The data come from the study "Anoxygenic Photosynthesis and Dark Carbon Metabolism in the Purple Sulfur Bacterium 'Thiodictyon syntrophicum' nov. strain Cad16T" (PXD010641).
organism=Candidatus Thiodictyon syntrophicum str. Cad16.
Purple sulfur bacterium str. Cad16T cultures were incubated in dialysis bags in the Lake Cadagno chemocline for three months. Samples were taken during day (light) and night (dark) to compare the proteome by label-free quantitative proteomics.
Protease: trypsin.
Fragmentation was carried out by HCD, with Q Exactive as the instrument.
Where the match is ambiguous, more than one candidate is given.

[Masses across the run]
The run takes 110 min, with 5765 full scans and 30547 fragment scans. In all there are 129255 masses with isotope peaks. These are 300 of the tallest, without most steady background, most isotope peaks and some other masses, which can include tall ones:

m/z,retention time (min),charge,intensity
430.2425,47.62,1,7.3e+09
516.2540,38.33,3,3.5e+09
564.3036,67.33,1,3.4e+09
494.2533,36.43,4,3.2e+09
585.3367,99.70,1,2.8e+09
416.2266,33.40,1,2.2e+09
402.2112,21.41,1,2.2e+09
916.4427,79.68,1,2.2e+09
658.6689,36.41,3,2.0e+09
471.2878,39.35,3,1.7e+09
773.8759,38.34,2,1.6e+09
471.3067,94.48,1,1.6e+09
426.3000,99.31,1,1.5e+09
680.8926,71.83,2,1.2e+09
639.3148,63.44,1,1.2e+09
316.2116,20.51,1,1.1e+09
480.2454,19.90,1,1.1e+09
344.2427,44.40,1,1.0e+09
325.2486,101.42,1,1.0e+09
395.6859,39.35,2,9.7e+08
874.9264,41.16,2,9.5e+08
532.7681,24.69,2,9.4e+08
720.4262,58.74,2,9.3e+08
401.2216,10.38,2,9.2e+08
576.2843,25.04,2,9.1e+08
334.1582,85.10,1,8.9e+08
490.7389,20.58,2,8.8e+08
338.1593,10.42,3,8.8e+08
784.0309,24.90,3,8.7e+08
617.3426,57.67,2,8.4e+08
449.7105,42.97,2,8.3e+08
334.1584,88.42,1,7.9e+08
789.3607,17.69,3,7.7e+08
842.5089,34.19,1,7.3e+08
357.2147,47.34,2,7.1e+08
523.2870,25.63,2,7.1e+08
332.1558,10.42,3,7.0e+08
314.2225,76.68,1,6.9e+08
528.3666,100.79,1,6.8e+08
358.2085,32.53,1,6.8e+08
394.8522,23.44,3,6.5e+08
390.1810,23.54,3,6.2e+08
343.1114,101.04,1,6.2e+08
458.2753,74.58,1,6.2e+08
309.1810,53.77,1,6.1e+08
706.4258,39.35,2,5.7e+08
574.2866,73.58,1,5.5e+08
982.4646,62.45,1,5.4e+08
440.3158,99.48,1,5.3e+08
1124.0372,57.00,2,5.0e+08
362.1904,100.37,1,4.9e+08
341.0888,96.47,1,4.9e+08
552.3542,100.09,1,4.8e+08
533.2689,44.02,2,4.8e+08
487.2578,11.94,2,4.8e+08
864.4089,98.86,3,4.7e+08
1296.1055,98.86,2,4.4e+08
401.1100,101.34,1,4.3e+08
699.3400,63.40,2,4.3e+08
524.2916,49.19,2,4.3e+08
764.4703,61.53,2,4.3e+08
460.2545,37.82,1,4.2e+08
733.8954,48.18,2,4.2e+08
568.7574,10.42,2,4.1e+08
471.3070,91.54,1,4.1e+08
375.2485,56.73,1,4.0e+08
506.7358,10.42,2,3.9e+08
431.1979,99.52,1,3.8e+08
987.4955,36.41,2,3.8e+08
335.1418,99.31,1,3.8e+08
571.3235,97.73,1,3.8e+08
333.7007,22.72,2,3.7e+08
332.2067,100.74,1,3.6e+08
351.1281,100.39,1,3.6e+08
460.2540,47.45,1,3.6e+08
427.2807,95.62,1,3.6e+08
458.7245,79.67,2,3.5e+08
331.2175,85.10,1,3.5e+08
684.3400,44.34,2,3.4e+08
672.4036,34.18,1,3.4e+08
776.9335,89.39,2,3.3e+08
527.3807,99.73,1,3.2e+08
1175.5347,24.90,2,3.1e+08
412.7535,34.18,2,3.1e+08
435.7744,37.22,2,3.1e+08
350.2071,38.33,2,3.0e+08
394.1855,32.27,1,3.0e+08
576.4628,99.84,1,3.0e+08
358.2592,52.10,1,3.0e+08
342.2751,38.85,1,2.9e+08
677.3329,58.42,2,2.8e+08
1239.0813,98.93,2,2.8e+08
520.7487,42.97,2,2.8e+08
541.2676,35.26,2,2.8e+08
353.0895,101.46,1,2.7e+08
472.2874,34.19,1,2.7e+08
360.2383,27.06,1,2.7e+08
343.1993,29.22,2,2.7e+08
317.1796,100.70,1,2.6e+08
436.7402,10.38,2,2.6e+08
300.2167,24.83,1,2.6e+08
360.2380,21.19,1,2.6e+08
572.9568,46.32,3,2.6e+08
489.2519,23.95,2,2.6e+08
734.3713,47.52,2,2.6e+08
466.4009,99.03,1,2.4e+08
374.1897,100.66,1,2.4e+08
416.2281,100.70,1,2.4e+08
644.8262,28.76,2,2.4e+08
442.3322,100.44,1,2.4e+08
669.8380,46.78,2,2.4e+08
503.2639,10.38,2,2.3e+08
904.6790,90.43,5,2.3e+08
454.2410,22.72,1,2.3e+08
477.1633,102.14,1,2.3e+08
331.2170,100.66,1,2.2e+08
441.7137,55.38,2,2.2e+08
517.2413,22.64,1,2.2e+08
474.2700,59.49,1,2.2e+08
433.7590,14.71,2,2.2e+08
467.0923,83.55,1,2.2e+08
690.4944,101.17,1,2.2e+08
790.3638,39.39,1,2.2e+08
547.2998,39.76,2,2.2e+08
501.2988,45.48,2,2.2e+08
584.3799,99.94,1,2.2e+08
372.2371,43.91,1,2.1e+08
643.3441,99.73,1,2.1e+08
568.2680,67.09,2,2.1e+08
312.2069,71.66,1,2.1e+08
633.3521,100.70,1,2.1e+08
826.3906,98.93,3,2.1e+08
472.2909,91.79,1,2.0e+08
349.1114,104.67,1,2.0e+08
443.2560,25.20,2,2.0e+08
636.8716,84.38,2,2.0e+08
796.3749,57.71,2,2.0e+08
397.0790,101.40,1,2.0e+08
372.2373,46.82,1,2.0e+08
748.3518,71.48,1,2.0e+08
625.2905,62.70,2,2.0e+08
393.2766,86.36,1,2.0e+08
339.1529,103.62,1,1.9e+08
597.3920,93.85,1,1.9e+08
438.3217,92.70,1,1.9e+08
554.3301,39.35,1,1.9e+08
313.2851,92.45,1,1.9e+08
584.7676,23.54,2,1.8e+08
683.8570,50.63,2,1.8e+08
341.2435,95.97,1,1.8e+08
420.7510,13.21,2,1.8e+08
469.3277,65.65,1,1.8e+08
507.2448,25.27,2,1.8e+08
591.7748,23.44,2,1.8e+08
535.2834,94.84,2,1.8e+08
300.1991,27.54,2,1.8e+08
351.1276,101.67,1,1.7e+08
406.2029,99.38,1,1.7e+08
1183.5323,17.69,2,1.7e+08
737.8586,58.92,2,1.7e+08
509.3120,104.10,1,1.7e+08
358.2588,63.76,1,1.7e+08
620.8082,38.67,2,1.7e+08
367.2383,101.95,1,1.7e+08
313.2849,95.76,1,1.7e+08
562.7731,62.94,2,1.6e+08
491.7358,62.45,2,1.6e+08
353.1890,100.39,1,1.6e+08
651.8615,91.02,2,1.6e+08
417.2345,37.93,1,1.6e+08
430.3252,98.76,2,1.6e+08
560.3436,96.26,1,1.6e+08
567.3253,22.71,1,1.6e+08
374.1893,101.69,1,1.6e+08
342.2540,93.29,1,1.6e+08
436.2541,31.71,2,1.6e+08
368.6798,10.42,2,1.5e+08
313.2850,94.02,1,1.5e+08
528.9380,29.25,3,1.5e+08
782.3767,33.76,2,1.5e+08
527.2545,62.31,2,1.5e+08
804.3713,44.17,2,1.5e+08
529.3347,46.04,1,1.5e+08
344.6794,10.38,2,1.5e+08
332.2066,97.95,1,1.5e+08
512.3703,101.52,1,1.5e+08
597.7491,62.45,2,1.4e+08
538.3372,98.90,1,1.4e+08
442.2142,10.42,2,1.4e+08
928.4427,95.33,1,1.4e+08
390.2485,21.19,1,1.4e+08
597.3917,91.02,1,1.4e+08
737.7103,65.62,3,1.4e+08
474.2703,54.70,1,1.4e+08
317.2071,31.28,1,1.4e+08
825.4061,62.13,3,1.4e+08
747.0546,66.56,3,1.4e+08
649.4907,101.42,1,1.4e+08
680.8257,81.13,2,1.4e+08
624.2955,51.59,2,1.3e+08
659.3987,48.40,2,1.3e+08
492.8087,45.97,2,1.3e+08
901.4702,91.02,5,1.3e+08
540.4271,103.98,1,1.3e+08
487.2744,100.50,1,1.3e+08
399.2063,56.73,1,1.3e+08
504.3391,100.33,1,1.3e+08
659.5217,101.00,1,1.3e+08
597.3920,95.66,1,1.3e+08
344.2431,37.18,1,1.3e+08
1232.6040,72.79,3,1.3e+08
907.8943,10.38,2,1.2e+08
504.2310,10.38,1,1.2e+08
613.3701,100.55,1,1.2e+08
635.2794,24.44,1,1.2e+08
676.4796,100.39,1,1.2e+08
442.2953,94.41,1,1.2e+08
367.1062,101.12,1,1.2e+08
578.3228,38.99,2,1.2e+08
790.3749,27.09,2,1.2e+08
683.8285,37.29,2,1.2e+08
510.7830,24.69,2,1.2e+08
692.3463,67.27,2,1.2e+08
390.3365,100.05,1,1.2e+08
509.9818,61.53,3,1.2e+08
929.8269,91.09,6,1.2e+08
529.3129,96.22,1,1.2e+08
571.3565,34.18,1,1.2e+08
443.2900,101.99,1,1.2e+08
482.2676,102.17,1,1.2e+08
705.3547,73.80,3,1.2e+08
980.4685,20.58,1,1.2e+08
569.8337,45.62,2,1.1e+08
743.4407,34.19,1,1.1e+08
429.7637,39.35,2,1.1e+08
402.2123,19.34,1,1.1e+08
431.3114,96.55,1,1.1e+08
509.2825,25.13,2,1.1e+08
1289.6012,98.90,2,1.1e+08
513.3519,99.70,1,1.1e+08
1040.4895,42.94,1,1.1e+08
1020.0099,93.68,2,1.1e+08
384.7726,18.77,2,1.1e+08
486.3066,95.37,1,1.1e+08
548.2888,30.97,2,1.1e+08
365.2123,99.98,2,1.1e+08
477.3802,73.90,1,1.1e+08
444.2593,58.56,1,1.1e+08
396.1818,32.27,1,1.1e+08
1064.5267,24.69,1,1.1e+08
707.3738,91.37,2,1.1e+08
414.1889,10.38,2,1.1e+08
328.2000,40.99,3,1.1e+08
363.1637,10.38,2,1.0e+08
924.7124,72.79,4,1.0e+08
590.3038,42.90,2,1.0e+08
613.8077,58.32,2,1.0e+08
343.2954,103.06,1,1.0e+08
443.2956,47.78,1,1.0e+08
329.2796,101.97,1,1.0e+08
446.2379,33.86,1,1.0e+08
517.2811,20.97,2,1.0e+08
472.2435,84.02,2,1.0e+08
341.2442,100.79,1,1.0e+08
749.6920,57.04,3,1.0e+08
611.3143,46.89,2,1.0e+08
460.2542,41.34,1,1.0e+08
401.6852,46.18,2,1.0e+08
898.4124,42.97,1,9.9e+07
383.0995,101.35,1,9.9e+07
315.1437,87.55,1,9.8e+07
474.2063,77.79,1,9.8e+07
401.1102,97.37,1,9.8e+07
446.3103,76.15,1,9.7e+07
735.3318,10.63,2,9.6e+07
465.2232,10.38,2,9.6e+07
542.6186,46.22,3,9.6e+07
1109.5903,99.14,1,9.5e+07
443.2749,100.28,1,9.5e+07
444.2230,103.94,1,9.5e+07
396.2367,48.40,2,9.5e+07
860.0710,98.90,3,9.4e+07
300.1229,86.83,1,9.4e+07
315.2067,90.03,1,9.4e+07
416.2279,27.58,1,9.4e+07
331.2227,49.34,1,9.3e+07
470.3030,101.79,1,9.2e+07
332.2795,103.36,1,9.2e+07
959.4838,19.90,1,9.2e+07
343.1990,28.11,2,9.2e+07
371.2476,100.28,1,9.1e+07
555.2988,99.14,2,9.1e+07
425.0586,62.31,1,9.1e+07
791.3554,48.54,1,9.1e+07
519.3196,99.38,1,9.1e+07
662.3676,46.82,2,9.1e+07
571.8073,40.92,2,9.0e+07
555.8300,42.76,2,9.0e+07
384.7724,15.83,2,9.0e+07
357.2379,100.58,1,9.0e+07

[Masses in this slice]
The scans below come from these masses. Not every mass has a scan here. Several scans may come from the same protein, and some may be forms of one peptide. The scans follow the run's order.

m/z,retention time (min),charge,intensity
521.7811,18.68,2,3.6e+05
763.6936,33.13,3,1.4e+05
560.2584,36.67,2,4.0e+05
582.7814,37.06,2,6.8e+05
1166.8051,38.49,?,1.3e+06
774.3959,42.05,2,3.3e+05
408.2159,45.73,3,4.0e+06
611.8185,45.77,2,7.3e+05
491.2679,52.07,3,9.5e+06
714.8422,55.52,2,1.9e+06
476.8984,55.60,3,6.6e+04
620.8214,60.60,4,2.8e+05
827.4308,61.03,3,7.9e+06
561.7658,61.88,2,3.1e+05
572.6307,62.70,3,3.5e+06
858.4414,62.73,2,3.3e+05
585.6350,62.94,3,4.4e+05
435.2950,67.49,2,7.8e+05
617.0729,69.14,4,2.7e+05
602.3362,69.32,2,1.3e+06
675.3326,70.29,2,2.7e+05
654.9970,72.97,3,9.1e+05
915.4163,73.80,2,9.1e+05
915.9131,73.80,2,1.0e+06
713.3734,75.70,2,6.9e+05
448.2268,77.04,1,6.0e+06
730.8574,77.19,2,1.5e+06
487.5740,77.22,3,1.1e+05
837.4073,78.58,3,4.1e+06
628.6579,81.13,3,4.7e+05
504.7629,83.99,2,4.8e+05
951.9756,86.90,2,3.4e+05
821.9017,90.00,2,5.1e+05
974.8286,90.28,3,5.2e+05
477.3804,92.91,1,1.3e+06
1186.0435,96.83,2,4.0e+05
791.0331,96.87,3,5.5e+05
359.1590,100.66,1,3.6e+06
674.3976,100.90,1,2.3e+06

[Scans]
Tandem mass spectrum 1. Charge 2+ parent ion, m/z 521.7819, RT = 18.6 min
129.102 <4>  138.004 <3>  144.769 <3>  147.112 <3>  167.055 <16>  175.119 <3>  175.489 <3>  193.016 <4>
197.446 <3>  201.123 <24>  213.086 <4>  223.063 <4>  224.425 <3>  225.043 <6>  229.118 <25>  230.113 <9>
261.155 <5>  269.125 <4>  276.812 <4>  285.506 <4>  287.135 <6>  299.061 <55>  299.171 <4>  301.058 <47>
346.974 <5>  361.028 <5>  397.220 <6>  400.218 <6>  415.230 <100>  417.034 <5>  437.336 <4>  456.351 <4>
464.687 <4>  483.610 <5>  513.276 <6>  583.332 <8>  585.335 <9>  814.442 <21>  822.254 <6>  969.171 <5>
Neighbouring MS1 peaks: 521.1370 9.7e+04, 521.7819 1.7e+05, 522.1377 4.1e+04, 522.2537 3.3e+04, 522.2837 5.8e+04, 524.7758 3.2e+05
Ions assigned:
- 147.112: y1
- 261.155: y2
- 415.230: y4
- 585.335: y6
- 814.442: y8
- 229.118: b2
- 129.102: y1-H2O
- 397.220: y4-H2O
- 201.123: a2
- 230.113: internal TQ
- 269.125: internal PGN
- 287.135: internal TQG
- 299.171: internal QGI
- 400.218: internal TQGI
Putative IDs:
1. VETQGIPGNK, 99%

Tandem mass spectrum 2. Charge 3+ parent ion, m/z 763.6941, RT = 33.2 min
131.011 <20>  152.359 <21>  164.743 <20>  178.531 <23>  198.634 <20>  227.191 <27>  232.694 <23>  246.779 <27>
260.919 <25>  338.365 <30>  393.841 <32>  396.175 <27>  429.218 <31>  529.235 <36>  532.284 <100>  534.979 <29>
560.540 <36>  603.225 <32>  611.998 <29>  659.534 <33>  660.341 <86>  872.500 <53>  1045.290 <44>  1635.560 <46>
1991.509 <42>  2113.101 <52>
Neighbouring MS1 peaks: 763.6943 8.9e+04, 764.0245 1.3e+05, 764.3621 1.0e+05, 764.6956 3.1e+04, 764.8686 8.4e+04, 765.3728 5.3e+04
Ions assigned: -
Putative IDs: not identified

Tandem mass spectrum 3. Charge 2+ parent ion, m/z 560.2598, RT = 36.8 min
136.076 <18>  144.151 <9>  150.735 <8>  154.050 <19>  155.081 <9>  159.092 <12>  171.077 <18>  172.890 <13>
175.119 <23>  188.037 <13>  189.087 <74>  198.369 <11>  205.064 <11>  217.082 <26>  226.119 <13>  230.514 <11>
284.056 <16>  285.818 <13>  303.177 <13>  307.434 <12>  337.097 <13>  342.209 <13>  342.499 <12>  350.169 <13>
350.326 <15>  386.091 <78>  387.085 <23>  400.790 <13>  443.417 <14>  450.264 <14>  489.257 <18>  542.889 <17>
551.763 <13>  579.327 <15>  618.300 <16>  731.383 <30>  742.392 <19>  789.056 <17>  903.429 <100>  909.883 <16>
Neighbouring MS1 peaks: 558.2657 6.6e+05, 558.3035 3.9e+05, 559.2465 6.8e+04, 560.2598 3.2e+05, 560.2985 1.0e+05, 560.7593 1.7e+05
Ions assigned:
- 175.119: y1
- 303.177: y2
- 489.257: y3
- 618.300: y4
- 731.383: y5
- 903.429: y7
- 217.082: b2
- 189.087: a2
- 159.092: imm(W)
Putative IDs:
1. SEGDLEWQR, 99%

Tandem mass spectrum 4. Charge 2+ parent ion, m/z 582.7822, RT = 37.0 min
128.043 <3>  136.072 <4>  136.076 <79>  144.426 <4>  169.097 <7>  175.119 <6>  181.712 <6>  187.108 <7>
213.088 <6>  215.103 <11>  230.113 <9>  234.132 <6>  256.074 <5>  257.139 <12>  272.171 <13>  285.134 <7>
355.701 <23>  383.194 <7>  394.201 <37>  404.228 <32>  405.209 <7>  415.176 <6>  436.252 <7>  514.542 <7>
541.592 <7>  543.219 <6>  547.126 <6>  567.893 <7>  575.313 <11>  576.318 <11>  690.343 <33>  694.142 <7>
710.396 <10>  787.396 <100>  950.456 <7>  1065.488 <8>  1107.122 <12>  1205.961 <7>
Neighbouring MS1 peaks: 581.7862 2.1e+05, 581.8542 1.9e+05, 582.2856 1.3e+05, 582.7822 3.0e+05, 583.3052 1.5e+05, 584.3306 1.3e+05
Ions assigned:
- 175.119: y1
- 405.209: y3
- 575.313: y5
- 690.343: y6
- 787.396: y7
- 394.201: y7^2+
- 950.456: y8
- 1065.488: y9
- 215.103: b2
- 187.108: a2
- 213.088: internal PD
- 383.194: internal PDAV
- 136.076: imm(Y)
Putative IDs:
1. VDYPDAVTER, 99%

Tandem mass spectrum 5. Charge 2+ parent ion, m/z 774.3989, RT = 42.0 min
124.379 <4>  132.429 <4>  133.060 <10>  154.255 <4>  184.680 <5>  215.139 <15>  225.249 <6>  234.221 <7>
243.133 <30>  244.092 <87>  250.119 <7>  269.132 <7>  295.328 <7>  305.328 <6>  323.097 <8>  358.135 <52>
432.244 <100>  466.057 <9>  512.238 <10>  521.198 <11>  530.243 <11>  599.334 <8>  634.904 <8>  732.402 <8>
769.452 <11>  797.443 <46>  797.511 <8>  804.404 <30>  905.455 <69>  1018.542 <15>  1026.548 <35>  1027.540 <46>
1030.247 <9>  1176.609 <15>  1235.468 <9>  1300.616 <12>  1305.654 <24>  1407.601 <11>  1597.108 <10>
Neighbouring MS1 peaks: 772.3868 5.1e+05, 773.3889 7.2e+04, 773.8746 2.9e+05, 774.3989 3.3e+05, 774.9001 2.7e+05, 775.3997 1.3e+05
Ions assigned:
- 432.244: y4
- 804.404: y8
- 905.455: y9
- 1018.542: y10
- 1176.609: y12
- 1305.654: y13
- 243.133: b2
- 530.243: b5
- 1300.616: b13
- 512.238: b5-H2O
- 215.139: a2
Putative IDs:
1. IEESALTGESVPSTK, 90%

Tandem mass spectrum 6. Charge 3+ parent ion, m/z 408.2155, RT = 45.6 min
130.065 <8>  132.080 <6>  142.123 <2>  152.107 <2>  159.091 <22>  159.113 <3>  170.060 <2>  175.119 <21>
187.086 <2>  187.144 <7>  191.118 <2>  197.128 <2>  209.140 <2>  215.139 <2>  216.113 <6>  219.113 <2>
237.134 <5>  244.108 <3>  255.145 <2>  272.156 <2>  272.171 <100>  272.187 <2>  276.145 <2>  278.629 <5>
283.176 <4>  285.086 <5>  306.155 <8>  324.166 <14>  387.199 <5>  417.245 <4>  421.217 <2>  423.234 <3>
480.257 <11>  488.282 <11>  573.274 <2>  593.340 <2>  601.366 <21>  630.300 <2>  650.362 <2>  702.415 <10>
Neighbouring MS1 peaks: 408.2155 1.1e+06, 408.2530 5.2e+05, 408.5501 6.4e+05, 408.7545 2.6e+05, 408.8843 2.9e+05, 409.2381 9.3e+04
Ions assigned:
- 175.119: y1
- 272.171: y2
- 387.199: y3
- 573.274: y4
- 630.300: y5
- 324.166: b3
- 423.234: b4
- 480.257: b5
- 593.340: b6
- 650.362: b7
- 255.145: y2-NH3
- 278.629: y4-NH3^2+
- 306.155: b3-H2O
- 159.113: a2
- 209.140: internal VH-CO
- 216.113: internal GW-CO
- 237.134: internal VH
- 244.108: internal GW
- 159.091: imm(W)
Putative IDs:
1. SVHVGLGWDPR, 99%
Looks chimeric with: LTLALER/2 at m/z 408.25, with b2 215.139, y3 417.245, y4 488.282, y5 601.366, y6 702.415

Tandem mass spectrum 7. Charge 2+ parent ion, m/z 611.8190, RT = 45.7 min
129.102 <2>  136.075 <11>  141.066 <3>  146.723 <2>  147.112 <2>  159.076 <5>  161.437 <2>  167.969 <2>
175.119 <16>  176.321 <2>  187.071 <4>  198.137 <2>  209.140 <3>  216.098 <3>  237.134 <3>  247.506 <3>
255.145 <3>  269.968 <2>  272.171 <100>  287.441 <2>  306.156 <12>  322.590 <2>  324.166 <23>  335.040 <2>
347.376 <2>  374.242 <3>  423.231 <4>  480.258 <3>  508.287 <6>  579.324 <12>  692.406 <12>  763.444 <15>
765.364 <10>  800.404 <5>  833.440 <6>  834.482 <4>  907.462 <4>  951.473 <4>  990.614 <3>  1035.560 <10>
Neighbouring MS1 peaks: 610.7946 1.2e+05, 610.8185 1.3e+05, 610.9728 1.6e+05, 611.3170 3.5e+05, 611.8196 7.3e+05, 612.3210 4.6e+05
Same neutral mass as scan 6, at another charge and at about the same time. Shared peaks include that scan's b3, b4, b5, y1 and y2.
Ions assigned:
- 175.119: y1
- 272.171: y2
- 800.404: y7
- 324.166: b3
- 423.231: b4
- 480.258: b5
- 951.473: b9
- 255.145: y2-NH3
- 306.156: b3-H2O
- 209.140: internal VH-CO
- 237.134: internal VH
Putative IDs:
1. SVHVGLGWDPR, 99%

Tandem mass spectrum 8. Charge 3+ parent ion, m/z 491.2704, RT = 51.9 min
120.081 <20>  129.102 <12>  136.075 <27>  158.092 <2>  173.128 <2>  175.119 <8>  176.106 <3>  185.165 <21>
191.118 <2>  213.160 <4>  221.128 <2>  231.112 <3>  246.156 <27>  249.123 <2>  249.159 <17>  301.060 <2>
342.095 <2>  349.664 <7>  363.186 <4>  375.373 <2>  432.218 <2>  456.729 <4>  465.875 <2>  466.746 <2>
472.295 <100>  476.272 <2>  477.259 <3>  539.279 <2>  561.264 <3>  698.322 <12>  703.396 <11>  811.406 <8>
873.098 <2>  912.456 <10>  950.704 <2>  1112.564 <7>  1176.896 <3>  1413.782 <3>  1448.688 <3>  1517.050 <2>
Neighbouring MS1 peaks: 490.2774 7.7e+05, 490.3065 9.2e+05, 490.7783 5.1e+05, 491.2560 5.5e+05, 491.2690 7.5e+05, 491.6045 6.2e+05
Ions assigned:
- 175.119: y1
- 246.156: y2
- 432.218: y4
- 561.264: y5
- 698.322: y6
- 349.664: y6^2+
- 811.406: y7
- 912.456: y8
- 456.729: y8^2+
- 1112.564: y10
- 213.160: b2
- 158.092: y1-NH3
- 185.165: a2
- 120.081: imm(F)
Putative IDs:
1. IVFTVTIHEADAR, 99%

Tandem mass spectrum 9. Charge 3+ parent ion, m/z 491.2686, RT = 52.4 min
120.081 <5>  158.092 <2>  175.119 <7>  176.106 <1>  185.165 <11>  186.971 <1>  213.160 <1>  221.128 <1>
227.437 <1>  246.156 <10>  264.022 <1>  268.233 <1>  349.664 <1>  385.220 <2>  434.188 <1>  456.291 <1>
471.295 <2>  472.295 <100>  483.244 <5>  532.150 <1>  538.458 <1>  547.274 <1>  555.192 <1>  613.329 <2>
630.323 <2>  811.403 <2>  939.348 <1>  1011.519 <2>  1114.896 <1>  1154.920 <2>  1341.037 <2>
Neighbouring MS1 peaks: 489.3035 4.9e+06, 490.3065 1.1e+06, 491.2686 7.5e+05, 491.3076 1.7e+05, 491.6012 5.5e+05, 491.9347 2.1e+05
Same precursor as scan 8. Shared peaks include that scan's b2, y1, y2, y6^2+ and y7.
Ions assigned:
- 175.119: y1
- 246.156: y2
- 349.664: y6^2+
- 811.403: y7
- 1011.519: y9
- 630.323: y11^2+
- 213.160: b2
- 158.092: y1-NH3
- 185.165: a2
- 120.081: imm(F)
Putative IDs:
1. IVFTVTIHEADAR, 99%

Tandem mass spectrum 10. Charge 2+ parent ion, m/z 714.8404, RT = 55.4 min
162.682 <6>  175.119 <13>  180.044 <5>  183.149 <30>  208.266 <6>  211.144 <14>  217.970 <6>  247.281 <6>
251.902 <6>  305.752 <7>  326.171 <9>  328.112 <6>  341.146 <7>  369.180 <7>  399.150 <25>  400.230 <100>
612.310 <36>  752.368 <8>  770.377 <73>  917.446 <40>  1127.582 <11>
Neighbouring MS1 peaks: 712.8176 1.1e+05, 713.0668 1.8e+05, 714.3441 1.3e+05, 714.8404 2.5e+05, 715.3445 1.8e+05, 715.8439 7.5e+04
Ions assigned:
- 175.119: y1
- 400.230: y3
- 612.310: y5
- 770.377: y7
- 917.446: y8
- 1127.582: y10
- 399.150: b4
- 752.368: y7-H2O
- 183.149: internal PL-CO
- 211.144: internal PL
- 326.171: internal DPL
- 328.112: internal DDP
- 341.146: internal DPQ
Putative IDs:
1. ADDPLFGTPDPQR, 99%

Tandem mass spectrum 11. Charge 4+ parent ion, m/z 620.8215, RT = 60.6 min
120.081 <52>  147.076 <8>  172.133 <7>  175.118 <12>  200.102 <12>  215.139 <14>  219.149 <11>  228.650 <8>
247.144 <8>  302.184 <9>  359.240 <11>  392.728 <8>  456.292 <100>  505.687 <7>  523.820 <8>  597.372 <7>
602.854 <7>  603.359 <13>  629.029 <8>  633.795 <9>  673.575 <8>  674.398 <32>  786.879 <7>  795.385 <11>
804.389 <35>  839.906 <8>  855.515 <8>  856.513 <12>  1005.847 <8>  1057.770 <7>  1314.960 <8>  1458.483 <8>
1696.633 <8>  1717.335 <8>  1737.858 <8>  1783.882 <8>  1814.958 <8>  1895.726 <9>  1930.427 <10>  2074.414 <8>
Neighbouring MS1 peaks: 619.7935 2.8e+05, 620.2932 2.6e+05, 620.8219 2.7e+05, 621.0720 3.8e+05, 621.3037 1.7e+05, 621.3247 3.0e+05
Ions assigned:
- 175.118: y1
- 359.240: y3
- 456.292: y4
- 228.650: y4^2+
- 603.359: y5
- 302.184: y5^2+
- 674.398: y6
- 804.389: b14^2+
- 839.906: b15^2+
- 795.385: b14-H2O^2+
- 215.139: a2
- 200.102: internal AQ
- 120.081: imm(F)
Putative IDs:
1. ELVTTLHAHM[Oxidation]TLEDAQAFPIAR, 90%

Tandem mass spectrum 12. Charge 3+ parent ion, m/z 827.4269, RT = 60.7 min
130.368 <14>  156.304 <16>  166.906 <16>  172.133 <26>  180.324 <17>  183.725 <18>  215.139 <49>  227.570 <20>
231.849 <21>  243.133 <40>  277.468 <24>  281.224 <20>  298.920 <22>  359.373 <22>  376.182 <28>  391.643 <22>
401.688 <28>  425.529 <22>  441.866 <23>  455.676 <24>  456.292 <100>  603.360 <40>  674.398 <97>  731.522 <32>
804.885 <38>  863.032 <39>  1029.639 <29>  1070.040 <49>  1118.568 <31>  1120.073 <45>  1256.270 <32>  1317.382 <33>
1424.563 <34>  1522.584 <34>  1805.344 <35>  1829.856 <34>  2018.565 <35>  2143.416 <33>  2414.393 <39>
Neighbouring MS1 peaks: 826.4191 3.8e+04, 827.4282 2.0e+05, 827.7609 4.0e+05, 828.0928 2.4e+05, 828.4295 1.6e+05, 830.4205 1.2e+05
Same neutral mass as scan 11, in a different charge state and at about the same time. Shared peaks include scan 11's y4, y5 and y6.
Ions assigned:
- 456.292: y4
- 603.360: y5
- 674.398: y6
- 1070.040: y19^2+
- 243.133: b2
- 215.139: a2
Putative IDs:
1. ELVTTLHAHM[Oxidation]TLEDAQAFPIAR, 60%

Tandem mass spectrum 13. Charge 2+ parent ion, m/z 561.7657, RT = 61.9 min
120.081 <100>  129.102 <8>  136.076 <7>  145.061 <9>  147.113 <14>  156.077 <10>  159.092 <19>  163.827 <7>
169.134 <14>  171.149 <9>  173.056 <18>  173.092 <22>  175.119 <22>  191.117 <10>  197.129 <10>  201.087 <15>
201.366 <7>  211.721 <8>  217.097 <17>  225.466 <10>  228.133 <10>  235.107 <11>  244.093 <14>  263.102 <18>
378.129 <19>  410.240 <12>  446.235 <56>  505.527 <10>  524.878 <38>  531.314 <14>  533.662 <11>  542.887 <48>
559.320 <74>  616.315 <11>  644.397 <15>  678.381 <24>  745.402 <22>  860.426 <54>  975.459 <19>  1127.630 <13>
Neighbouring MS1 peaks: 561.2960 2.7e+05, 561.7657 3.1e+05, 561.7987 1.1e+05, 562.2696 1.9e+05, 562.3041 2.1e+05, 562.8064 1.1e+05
Ions assigned:
- 175.119: y1
- 446.235: y4
- 559.320: y5
- 745.402: y6
- 860.426: y7
- 975.459: y8
- 263.102: b2
- 378.129: b3
- 235.107: a2
- 173.092: internal AE-CO
- 201.087: internal AE
- 120.081: imm(F)
- 159.092: imm(W)
Putative IDs:
1. FDDWLAAER, 99%

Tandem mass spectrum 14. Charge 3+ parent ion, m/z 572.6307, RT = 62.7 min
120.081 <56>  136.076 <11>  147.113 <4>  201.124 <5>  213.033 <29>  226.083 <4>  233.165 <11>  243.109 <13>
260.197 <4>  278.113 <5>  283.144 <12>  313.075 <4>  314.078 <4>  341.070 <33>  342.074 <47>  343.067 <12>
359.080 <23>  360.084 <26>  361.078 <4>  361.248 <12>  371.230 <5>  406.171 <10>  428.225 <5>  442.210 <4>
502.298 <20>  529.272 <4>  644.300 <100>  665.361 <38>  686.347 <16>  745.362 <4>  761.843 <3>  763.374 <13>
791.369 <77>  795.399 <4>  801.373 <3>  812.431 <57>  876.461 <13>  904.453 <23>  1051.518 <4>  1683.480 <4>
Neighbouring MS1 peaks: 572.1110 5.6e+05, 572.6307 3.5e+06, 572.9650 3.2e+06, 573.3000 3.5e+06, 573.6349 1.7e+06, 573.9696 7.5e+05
Ions assigned:
- 147.113: y1
- 260.197: y2
- 502.298: y4
- 665.361: y5
- 812.431: y6
- 428.225: b4
- 529.272: b5
- 644.300: b6
- 791.369: b7
- 904.453: b8
- 1051.518: b9
- 371.230: y3-NH3
- 795.399: y6-NH3
- 120.081: b2-NH3^2+
- 763.374: a7
- 876.461: a8
- 243.109: internal NQ
- 278.113: internal YN
- 406.171: internal YNQ
- 136.076: imm(Y)
Putative IDs:
1. VRGDTDFIFYNQLK, 99%

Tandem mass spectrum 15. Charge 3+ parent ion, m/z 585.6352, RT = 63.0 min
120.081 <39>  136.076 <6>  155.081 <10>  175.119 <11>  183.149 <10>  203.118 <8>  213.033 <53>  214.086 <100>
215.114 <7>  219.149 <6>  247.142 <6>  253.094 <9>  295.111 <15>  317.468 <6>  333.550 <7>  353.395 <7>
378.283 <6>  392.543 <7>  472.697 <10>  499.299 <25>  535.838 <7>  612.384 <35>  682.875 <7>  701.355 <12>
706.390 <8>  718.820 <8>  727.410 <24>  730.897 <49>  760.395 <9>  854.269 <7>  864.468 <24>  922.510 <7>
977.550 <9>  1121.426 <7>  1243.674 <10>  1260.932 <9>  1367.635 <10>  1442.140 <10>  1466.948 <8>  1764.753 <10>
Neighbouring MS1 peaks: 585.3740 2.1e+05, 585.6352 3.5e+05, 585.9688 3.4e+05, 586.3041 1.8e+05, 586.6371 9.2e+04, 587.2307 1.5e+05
Ions assigned:
- 175.119: y1
- 499.299: y5
- 612.384: y6
- 727.410: y7
- 864.468: y8
- 977.550: y9
- 730.897: y14^2+
- 295.111: b2
- 120.081: imm(F)
Putative IDs:
1. FM[Oxidation]PGLSELHDLPAGVR, 90%

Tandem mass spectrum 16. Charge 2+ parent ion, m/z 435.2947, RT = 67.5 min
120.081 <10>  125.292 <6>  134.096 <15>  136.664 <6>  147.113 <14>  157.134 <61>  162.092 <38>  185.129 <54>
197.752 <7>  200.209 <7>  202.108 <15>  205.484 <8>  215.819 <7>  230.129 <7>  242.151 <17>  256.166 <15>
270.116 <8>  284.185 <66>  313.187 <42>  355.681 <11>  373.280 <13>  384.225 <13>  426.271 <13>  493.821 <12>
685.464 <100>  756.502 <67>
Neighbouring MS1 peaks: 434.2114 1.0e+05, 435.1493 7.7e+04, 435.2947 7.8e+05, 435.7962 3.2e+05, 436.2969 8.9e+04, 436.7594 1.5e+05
Ions assigned:
- 147.113: y1
- 373.280: y3
- 685.464: y7
- 756.502: y8
- 185.129: b2
- 242.151: b3
- 426.271: b5
- 157.134: a2
- 256.166: internal LAA
- 313.187: internal AGLA
Putative IDs:
1. IAGLAALLK, 99%

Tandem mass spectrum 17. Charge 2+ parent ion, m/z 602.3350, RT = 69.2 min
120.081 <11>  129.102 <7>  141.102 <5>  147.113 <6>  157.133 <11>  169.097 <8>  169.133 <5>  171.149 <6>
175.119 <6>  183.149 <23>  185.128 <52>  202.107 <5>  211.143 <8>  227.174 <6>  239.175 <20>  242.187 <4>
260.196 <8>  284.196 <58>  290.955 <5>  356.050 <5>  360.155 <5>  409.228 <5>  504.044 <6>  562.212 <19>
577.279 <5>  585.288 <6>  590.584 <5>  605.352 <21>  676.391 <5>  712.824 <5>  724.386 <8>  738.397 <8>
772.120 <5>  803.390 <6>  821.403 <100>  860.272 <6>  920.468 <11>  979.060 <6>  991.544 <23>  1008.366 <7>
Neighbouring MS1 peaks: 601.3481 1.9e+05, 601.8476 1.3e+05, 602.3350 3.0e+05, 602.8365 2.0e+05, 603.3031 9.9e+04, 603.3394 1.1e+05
Ions assigned:
- 147.113: y1
- 260.196: y2
- 577.279: y5
- 821.403: y7
- 920.468: y8
- 185.128: b2
- 284.196: b3
- 129.102: y1-H2O
- 242.187: y2-H2O
- 803.390: y7-H2O
- 157.133: a2
- 360.155: internal PFD
- 562.212: internal PFDSD
- 120.081: imm(F)
Putative IDs:
1. LAVVPFDSDLK, 99%

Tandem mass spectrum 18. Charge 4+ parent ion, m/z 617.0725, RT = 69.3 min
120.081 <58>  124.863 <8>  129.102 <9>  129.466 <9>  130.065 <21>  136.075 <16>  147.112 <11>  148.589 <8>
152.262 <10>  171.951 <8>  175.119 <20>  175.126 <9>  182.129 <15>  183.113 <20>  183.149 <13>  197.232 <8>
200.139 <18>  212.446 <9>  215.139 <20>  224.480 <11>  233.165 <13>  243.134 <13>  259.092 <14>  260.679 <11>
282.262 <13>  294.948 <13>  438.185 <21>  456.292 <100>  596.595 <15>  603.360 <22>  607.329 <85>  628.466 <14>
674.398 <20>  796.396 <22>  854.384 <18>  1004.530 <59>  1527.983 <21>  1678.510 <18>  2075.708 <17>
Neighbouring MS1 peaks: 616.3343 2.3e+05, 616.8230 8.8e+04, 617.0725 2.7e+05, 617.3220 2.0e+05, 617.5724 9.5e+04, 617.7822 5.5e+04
Ions assigned:
- 175.119: y1
- 456.292: y4
- 603.360: y5
- 674.398: y6
- 243.134: b2
- 796.396: b14^2+
- 215.139: a2
- 120.081: imm(F)
Putative IDs:
1. ELVTTLHAHMTLEDAQAFPIAR selected as M+1, 90%

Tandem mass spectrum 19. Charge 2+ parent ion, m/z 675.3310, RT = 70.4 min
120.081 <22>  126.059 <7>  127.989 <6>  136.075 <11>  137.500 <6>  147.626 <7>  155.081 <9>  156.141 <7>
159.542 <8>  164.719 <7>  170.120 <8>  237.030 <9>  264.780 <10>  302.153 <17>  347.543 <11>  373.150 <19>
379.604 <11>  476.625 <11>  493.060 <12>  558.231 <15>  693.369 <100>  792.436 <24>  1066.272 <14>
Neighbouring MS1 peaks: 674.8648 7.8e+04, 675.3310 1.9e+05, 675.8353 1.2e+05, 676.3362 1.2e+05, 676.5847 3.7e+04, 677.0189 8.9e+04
Ions assigned:
- 693.369: y6
- 792.436: y7
- 373.150: b3
- 558.231: b5
- 120.081: imm(F)
- 136.075: imm(Y)
Putative IDs:
1. [Gln->pyro-Glu]-QNFGQVGNAYIR, 90%

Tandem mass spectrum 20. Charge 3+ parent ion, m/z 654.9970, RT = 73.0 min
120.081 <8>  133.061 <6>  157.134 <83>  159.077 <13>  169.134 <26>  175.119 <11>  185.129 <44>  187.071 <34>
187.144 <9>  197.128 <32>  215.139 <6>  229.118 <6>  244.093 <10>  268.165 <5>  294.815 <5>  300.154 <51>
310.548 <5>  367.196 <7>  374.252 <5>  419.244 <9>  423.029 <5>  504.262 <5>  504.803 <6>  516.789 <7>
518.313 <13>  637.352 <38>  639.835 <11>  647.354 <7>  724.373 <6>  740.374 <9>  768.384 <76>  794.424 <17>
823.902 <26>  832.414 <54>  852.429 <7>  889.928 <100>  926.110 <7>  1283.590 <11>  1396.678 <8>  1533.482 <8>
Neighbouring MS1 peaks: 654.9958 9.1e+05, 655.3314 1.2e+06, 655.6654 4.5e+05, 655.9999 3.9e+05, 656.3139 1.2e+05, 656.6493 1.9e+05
Ions assigned:
- 175.119: y1
- 419.244: y3
- 518.313: y4
- 647.354: y5
- 794.424: y6
- 639.835: y10^2+
- 768.384: y13^2+
- 832.414: y14^2+
- 889.928: y15^2+
- 185.129: b2
- 300.154: b3
- 823.902: y14-NH3^2+
- 157.134: a2
- 229.118: internal LD
- 244.093: internal DQ
- 120.081: imm(F)
Putative IDs:
1. ALDQGAENRDVFEVLMR, 99%

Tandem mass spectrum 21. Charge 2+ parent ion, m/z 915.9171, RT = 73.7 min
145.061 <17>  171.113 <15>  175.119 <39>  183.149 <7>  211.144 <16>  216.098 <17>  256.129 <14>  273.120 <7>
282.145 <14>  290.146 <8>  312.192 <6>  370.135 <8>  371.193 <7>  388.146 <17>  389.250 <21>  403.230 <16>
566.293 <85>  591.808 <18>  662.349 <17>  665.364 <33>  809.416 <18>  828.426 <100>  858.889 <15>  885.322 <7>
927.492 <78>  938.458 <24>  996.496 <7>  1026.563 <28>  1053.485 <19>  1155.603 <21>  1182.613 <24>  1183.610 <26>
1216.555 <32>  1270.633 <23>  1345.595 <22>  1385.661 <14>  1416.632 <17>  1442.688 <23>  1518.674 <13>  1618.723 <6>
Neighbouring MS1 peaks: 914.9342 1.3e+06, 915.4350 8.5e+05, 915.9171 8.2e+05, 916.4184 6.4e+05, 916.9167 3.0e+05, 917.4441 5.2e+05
Ions assigned:
- 175.119: y1
- 290.146: y2
- 403.230: y3
- 566.293: y4
- 665.364: y5
- 828.426: y6
- 927.492: y7
- 1026.563: y8
- 1155.603: y9
- 1270.633: y10
- 1385.661: y11
- 1442.688: y12
- 145.061: b2
- 216.098: b3
- 273.120: b4
- 388.146: b5
- 370.135: b5-H2O
- 885.322: b10-H2O
Putative IDs:
1. SGAGDGDDEVVYVYLDR selected as M+1, 99%

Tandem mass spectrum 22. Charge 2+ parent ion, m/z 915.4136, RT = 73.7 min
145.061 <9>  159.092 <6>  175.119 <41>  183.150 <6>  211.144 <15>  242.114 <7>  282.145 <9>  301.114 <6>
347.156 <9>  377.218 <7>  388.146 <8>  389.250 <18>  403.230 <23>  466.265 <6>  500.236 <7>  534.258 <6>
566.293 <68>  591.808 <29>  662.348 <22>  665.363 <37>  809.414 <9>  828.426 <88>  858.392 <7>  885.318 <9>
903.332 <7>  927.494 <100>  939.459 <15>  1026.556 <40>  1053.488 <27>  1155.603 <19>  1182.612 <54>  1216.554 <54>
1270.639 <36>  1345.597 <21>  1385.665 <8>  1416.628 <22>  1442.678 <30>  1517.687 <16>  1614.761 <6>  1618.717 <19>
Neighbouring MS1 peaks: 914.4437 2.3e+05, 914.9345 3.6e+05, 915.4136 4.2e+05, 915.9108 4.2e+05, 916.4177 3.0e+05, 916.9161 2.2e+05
Ions assigned:
- 175.119: y1
- 403.230: y3
- 566.293: y4
- 665.363: y5
- 828.426: y6
- 927.494: y7
- 1026.556: y8
- 1155.603: y9
- 1270.639: y10
- 1385.665: y11
- 1442.678: y12
- 145.061: b2
- 388.146: b5
- 903.332: b10
- 885.318: b10-H2O
- 301.114: internal GAGD
Putative IDs:
1. SGAGDGDDEVVYVYLDR, 99%
Looks chimeric with: LPTTAEYDEFSADLTR/2 at m/z 914.94, with b2 211.144, y3 389.250, y6 662.348, y7 809.414, y9 1053.488, y10 1216.554, y11 1345.597, y12 1416.628, y14 1618.717

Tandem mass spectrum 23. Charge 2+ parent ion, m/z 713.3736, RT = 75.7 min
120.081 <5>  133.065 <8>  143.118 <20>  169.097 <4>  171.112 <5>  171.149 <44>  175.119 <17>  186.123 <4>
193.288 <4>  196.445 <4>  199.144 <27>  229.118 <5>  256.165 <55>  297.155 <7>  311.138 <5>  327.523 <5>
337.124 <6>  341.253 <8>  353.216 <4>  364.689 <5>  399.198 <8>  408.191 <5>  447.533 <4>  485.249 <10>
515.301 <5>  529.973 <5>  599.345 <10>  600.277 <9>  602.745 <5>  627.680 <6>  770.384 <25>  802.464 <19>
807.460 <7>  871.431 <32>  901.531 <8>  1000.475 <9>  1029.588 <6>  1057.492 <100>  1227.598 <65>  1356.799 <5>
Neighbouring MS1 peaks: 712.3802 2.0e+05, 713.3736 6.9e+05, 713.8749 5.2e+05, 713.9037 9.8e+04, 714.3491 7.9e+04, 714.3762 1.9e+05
Ions assigned:
- 175.119: y1
- 485.249: y3
- 600.277: y4
- 770.384: y6
- 871.431: y7
- 1000.475: y8
- 1057.492: y9
- 1227.598: y11
- 199.144: b2
- 256.165: b3
- 171.149: a2
- 143.118: internal GI-CO
- 171.112: internal GI
- 229.118: internal LD
- 311.138: internal YF
- 120.081: imm(F)
Putative IDs:
1. VVGIGETGLDYFR, 99%

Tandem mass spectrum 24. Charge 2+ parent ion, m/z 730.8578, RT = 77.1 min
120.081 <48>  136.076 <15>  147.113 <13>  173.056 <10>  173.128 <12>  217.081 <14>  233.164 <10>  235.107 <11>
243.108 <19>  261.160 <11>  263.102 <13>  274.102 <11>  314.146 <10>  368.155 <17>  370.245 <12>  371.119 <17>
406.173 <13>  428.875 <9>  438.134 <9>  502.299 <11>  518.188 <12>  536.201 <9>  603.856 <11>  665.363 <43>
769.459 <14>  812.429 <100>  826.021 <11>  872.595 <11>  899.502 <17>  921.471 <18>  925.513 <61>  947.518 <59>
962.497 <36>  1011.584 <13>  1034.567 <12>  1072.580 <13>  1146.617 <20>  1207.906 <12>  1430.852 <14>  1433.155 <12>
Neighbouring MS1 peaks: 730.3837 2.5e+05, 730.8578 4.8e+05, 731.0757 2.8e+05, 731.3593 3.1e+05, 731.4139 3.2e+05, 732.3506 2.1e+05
Compared with scan 14, the neutral mass is about 255.17 Da lighter. Shared peaks include that scan's y1, y4, y5 and y6. Moved by the same mass: that scan's b4 to 173.056 (b2 here), b5 to 274.102 (b3 here), b7 to 536.201 (b5 here).
Ions assigned:
- 147.113: y1
- 502.299: y4
- 665.363: y5
- 812.429: y6
- 925.513: y7
- 1072.580: y8
- 173.056: b2
- 274.102: b3
- 536.201: b5
- 370.245: y3-H2O
- 371.119: b4-H2O
- 518.188: b5-H2O
- 217.081: internal DT
- 233.164: internal FI-CO
- 235.107: internal DF-CO
- 243.108: internal NQ
- 261.160: internal FI
- 263.102: internal DF
- 406.173: internal YNQ
- 120.081: imm(F)
- 136.076: imm(Y)
Putative IDs:
1. GDTDFIFYNQLK, 99%

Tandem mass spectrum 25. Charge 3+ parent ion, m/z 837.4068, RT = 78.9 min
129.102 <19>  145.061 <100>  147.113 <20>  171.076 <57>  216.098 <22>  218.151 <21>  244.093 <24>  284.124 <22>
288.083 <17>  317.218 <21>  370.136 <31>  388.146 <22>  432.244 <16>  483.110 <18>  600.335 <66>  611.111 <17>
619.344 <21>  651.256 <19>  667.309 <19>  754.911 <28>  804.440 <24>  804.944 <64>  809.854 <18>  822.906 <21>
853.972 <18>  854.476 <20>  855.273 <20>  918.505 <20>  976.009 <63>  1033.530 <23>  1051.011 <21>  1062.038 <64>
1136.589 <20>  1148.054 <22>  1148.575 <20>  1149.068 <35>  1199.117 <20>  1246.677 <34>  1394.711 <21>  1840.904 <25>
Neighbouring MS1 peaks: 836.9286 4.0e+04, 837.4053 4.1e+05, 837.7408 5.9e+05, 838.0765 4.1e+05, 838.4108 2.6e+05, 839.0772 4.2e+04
Against scan 22, the neutral mass is about 680.39 Da heavier. The peaks in common include scan 22's b2 and b5. Moved by the same mass: scan 22's y4 to 1246.677 (y11 here).
Ions assigned:
- 147.113: y1
- 218.151: y2
- 317.218: y3
- 432.244: y4
- 600.335: y6
- 1246.677: y11
- 754.911: y13^2+
- 804.440: y14^2+
- 853.972: y15^2+
- 918.505: y16^2+
- 976.009: y17^2+
- 1033.530: y18^2+
- 1062.038: y19^2+
- 1148.054: y21^2+
- 145.061: b2
- 216.098: b3
- 388.146: b5
- 129.102: y1-H2O
- 370.136: b5-H2O
- 244.093: internal AGD
- 284.124: internal PAD
- 288.083: internal DGD
- 854.476: y15^2+ isotope
Putative IDs:
1. SGAGDGDDEVVYVYLDRVPADVAK, 99%

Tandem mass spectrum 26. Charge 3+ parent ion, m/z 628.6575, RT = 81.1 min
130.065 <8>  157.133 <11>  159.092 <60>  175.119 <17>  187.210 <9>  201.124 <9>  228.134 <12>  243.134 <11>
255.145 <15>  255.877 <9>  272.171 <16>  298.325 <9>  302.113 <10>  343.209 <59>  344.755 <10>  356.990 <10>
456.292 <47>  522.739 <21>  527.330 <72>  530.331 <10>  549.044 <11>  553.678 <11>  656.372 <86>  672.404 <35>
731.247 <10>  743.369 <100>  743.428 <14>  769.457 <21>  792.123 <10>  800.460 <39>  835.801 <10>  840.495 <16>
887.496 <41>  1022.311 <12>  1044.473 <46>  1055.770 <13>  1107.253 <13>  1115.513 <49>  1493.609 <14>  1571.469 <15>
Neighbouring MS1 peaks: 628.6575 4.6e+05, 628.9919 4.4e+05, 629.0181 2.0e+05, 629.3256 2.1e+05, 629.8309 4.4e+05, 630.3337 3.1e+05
Ions assigned:
- 175.119: y1
- 272.171: y2
- 343.209: y3
- 456.292: y4
- 527.330: y5
- 656.372: y6
- 769.457: y7
- 840.495: y8
- 743.369: b7
- 1044.473: b9
- 522.739: b9^2+
- 1115.513: b10
- 255.145: y2-NH3
- 243.134: internal IE
- 302.113: internal DW
- 159.092: imm(W)
Putative IDs:
1. ARLDTADWDAIEALAPR, 99%

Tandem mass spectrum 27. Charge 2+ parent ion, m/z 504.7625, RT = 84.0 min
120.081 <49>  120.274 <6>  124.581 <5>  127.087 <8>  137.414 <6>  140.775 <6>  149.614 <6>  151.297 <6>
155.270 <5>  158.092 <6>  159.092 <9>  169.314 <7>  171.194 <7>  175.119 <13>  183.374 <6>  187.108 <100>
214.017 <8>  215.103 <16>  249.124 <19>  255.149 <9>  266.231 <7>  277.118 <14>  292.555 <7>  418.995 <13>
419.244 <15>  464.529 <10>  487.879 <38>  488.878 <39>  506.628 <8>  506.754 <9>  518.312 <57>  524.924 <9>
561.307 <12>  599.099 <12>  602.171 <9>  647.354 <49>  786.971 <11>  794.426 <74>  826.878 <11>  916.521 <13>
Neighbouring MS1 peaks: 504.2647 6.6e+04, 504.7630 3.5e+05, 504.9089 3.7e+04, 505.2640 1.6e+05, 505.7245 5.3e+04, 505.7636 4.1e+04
Relative to scan 20, the neutral mass is about 954.46 Da lighter. Recurring here: scan 20's y1, y3, y4, y5 and y6.
Ions assigned:
- 175.119: y1
- 419.244: y3
- 518.312: y4
- 647.354: y5
- 794.426: y6
- 215.103: b2
- 158.092: y1-NH3
- 187.108: a2
- 249.124: internal FE-CO
- 277.118: internal FE
- 120.081: imm(F)
Putative IDs:
1. DVFEVLMR, 99%

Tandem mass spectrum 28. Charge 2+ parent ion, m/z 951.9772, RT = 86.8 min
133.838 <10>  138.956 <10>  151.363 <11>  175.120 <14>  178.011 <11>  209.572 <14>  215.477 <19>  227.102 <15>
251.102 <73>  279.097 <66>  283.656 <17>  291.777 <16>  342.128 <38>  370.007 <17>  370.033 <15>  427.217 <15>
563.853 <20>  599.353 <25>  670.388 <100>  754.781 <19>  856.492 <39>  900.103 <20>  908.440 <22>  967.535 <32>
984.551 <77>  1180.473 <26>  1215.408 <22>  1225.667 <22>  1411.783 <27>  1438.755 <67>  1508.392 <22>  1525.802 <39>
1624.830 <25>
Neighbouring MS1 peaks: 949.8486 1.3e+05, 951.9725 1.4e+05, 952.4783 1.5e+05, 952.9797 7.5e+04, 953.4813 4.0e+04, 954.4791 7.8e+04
Ions assigned:
- 175.120: y1
- 599.353: y5
- 670.388: y6
- 856.492: y8
- 984.551: y9
- 1438.755: y13
- 1525.802: y14
- 279.097: b2
- 967.535: y9-NH3
- 251.102: a2
- 227.102: internal PE
- 342.128: internal PED
Putative IDs:
1. DYVSPEDIQSVAPDVLR, 99%

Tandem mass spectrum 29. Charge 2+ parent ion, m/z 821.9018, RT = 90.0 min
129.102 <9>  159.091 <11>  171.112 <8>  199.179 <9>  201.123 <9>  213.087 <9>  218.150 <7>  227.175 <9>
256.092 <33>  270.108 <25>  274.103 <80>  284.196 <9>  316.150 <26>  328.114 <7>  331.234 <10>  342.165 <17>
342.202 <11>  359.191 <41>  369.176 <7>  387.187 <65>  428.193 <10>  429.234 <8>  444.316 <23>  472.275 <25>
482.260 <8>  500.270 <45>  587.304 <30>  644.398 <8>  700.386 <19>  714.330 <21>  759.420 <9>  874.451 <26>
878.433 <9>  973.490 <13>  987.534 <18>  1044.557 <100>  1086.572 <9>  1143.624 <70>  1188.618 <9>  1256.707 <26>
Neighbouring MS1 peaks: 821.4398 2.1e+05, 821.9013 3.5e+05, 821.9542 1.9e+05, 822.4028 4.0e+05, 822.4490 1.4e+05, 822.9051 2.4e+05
Ions assigned:
- 587.304: y5
- 700.386: y6
- 973.490: y9
- 1086.572: y10
- 213.087: b2
- 270.108: b3
- 129.102: y1-H2O
- 159.091: imm(W)
Putative IDs:
1. DPGWTLSADIPDDLK, 90%
Looks chimeric with: ASDLLVGIDDAELLAK/2 at m/z 821.95, with y2 218.150, b3 274.103, y3 331.234, b4 387.187, y4 444.316, b5 500.270, y6 644.398, y7 759.420, y8 874.451, y9 987.534, y10 1044.557, y11 1143.624, y12 1256.707

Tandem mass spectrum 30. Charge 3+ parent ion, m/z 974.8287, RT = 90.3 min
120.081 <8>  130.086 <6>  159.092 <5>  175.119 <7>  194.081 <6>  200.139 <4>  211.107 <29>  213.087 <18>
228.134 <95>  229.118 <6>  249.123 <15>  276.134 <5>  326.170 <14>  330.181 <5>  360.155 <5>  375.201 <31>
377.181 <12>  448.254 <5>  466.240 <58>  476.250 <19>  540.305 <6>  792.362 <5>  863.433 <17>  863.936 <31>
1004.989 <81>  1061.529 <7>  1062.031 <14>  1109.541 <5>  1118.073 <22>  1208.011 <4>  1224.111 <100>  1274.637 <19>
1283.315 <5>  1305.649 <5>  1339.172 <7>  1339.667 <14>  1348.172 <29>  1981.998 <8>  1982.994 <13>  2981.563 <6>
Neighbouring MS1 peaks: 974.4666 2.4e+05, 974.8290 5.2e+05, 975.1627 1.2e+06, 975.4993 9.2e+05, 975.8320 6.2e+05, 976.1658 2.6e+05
Ions assigned:
- 175.119: y1
- 466.240: y4
- 792.362: y7
- 863.433: y15^2+
- 1004.989: y18^2+
- 1061.529: y19^2+
- 1118.073: y20^2+
- 1224.111: y22^2+
- 1274.637: y23^2+
- 1348.172: y24^2+
- 228.134: b2
- 375.201: b3
- 476.250: b4
- 1339.172: y24-H2O^2+
- 1339.667: y24-NH3^2+
- 211.107: b2-NH3
- 200.139: a2
- 448.254: a4
- 213.087: internal PD
- 229.118: internal DL
- 249.123: internal FT
- 276.134: internal QF
- 326.170: internal PDL
- 377.181: internal QFT
- 120.081: imm(F)
- 863.936: y15^2+ isotope
- 1062.031: y19^2+ isotope
Putative IDs:
1. VQFTPDLLPADLTGTEIYRPNDGSFR, 90%

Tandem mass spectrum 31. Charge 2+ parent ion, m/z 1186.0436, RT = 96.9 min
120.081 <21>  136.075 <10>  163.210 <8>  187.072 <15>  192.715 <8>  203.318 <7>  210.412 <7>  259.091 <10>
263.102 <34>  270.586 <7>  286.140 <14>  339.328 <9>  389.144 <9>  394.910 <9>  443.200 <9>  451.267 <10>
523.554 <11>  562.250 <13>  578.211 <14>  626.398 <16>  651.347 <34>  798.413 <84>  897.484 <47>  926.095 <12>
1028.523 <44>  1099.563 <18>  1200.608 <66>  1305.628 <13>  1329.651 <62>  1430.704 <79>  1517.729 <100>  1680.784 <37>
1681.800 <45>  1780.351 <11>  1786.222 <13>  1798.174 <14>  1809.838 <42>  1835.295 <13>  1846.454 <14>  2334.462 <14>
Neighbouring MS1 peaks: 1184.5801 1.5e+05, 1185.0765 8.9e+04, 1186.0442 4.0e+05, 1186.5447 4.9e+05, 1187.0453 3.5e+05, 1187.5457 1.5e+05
Ions assigned:
- 451.267: y3
- 651.347: y5
- 798.413: y6
- 897.484: y7
- 1028.523: y8
- 1099.563: y9
- 1200.608: y10
- 1329.651: y11
- 1430.704: y12
- 1517.729: y13
- 1680.784: y14
- 1809.838: y15
- 263.102: b2
- 562.250: b5
- 187.072: internal GE
- 259.091: internal EE
- 286.140: internal DLG
- 120.081: imm(F)
- 136.075: imm(Y)
- 1681.800: y14 isotope
Putative IDs:
1. FDLGEEYSTETAMVFAELYR, 99%

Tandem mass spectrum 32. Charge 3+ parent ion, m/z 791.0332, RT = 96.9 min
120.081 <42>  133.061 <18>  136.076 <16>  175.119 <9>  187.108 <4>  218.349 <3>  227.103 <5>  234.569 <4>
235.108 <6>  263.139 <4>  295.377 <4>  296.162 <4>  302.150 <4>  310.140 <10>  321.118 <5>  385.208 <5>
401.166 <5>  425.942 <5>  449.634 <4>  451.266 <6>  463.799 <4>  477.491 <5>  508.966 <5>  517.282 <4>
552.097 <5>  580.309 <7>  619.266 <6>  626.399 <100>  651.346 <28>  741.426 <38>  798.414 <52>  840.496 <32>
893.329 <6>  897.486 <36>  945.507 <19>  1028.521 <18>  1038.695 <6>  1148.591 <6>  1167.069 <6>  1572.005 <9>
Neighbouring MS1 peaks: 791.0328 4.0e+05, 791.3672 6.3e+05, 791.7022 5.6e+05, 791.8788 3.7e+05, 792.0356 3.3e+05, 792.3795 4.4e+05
Same neutral mass as scan 31, in a different charge state and at about the same time. Recurring here: scan 31's y3, y5, y6, y7 and y8.
Ions assigned:
- 175.119: y1
- 451.266: y3
- 580.309: y4
- 651.346: y5
- 798.414: y6
- 897.486: y7
- 1028.521: y8
- 235.108: a2
- 120.081: imm(F)
- 136.076: imm(Y)
Putative IDs:
1. FDLGEEYSTETAMVFAELYR, 90%
Looks chimeric with: VGIDLGVYGAPETFIVDPAGIIR/3 at m/z 791.43, with b4 385.208, y6 626.399, y7 741.426, y8 840.496, b10 945.507

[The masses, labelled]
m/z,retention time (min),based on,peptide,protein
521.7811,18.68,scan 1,VETQGIPGNK,Fe-S cluster assembly protein SufD (A0A2K8U540)
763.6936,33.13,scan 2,not assigned,-
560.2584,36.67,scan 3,SEGDLEWQR,TatD family deoxyribonuclease (A0A2K8U9Q1)
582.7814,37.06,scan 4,VDYPDAVTER,AAA family ATPase (A0A2K8UGC5)
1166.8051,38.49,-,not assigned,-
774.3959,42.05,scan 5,IEESALTGESVPSTK,Carbonate dehydratase (A0A2K8UAR5)
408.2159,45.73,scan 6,SVHVGLGWDPR,Chemical-damaging agent resistance protein C (A0A2K8U497)
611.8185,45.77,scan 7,SVHVGLGWDPR,Chemical-damaging agent resistance protein C (A0A2K8U497)
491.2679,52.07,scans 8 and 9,IVFTVTIHEADAR,Chemical-damaging agent resistance protein C (A0A2K8U497)
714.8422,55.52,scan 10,ADDPLFGTPDPQR,Cation-binding protein (A0A2K8U664)
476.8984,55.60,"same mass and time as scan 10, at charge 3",ADDPLFGTPDPQR,Cation-binding protein (A0A2K8U664)
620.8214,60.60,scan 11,ELVTTLHAHM[Oxidation]TLEDAQAFPIAR,Cation-binding protein (A0A2K8U664)
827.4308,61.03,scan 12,ELVTTLHAHM[Oxidation]TLEDAQAFPIAR (uncertain),"Cation-binding protein (A0A2K8U664), if the peptide is right"
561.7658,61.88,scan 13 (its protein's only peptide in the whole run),FDDWLAAER,Putative restriction endonuclease domain-containing protein (A0A2K8UCS1) (rests on one peptide)
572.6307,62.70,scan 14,VRGDTDFIFYNQLK,Chemical-damaging agent resistance protein C (A0A2K8U497)
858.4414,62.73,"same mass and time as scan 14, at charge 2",VRGDTDFIFYNQLK,Chemical-damaging agent resistance protein C (A0A2K8U497)
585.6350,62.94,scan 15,FM[Oxidation]PGLSELHDLPAGVR,Fe-S cluster assembly protein SufD (A0A2K8U540)
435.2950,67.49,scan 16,IAGLAALLK,Fe-S cluster assembly protein SufD (A0A2K8U540)
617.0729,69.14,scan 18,ELVTTLHAHMTLEDAQAFPIAR selected as M+1,Cation-binding protein (A0A2K8U664)
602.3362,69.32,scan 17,LAVVPFDSDLK,Carbonate dehydratase (A0A2K8UAR5)
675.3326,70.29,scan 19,[Gln->pyro-Glu]-QNFGQVGNAYIR,Chemical-damaging agent resistance protein C (A0A2K8U497)
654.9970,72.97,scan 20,ALDQGAENRDVFEVLMR,Cation-binding protein (A0A2K8U664)
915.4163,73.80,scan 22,SGAGDGDDEVVYVYLDR,Chemical-damaging agent resistance protein C (A0A2K8U497)
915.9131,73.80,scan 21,SGAGDGDDEVVYVYLDR selected as M+1,Chemical-damaging agent resistance protein C (A0A2K8U497)
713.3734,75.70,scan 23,VVGIGETGLDYFR,TatD family deoxyribonuclease (A0A2K8U9Q1)
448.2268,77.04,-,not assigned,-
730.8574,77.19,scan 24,GDTDFIFYNQLK,Chemical-damaging agent resistance protein C (A0A2K8U497)
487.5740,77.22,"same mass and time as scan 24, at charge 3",GDTDFIFYNQLK,Chemical-damaging agent resistance protein C (A0A2K8U497)
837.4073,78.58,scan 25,SGAGDGDDEVVYVYLDRVPADVAK,Chemical-damaging agent resistance protein C (A0A2K8U497)
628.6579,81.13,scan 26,ARLDTADWDAIEALAPR,Cation-binding protein (A0A2K8U664)
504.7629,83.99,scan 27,DVFEVLMR,Cation-binding protein (A0A2K8U664)
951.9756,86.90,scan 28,DYVSPEDIQSVAPDVLR,AAA family ATPase (A0A2K8UGC5)
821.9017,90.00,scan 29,DPGWTLSADIPDDLK,Nitrogen fixation protein FixH (A0A2K8U660)
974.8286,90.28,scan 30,VQFTPDLLPADLTGTEIYRPNDGSFR,AAA family ATPase (A0A2K8UGC5)
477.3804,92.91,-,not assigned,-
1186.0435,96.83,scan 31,FDLGEEYSTETAMVFAELYR,Chemical-damaging agent resistance protein C (A0A2K8U497)
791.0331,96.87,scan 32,FDLGEEYSTETAMVFAELYR,Chemical-damaging agent resistance protein C (A0A2K8U497)
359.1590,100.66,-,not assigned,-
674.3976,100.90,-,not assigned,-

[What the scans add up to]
- Scans 1, 15 and 16: 3 peptides of Fe-S cluster assembly protein SufD (THSYN_06860, A0A2K8U540, Candidatus Thiodictyon). These scans cover residues 38-47 and 99-123 of its 440 residues.
- Scans 3 and 23: 2 peptides of TatD family deoxyribonuclease (THSYN_16045, A0A2K8U9Q1, Candidatus Thiodictyon). These scans cover residues 89-110 of its 257 residues.
- Scans 4, 28 and 30: 3 peptides of AAA family ATPase (THSYN_03325, A0A2K8UGC5, Candidatus Thiodictyon). These scans cover residues 70-95, 175-184 and 278-294 of its 324 residues.
- Scans 5 and 17: 2 peptides of Carbonate dehydratase (THSYN_18100, A0A2K8UAR5, Candidatus Thiodictyon). These scans cover residues 396-410 and 662-672 of its 1132 residues.
- Scans 6, 7, 8, 9, 14, 19, 21, 22, 24, 25, 31 and 32: 8 peptides of Chemical-damaging agent resistance protein C (THSYN_05185, A0A2K8U497, Candidatus Thiodictyon). These scans cover residues 22-32, 54-67, 81-117, 119-130 and 143-162 of its 191 residues.
- Scans 10, 11, 18, 20, 26 and 27: 5 peptides of Cation-binding protein (THSYN_09065, A0A2K8U664, Candidatus Thiodictyon). These scans cover residues 66-82 and 118-169 of its 183 residues. Scan 12 may belong here too.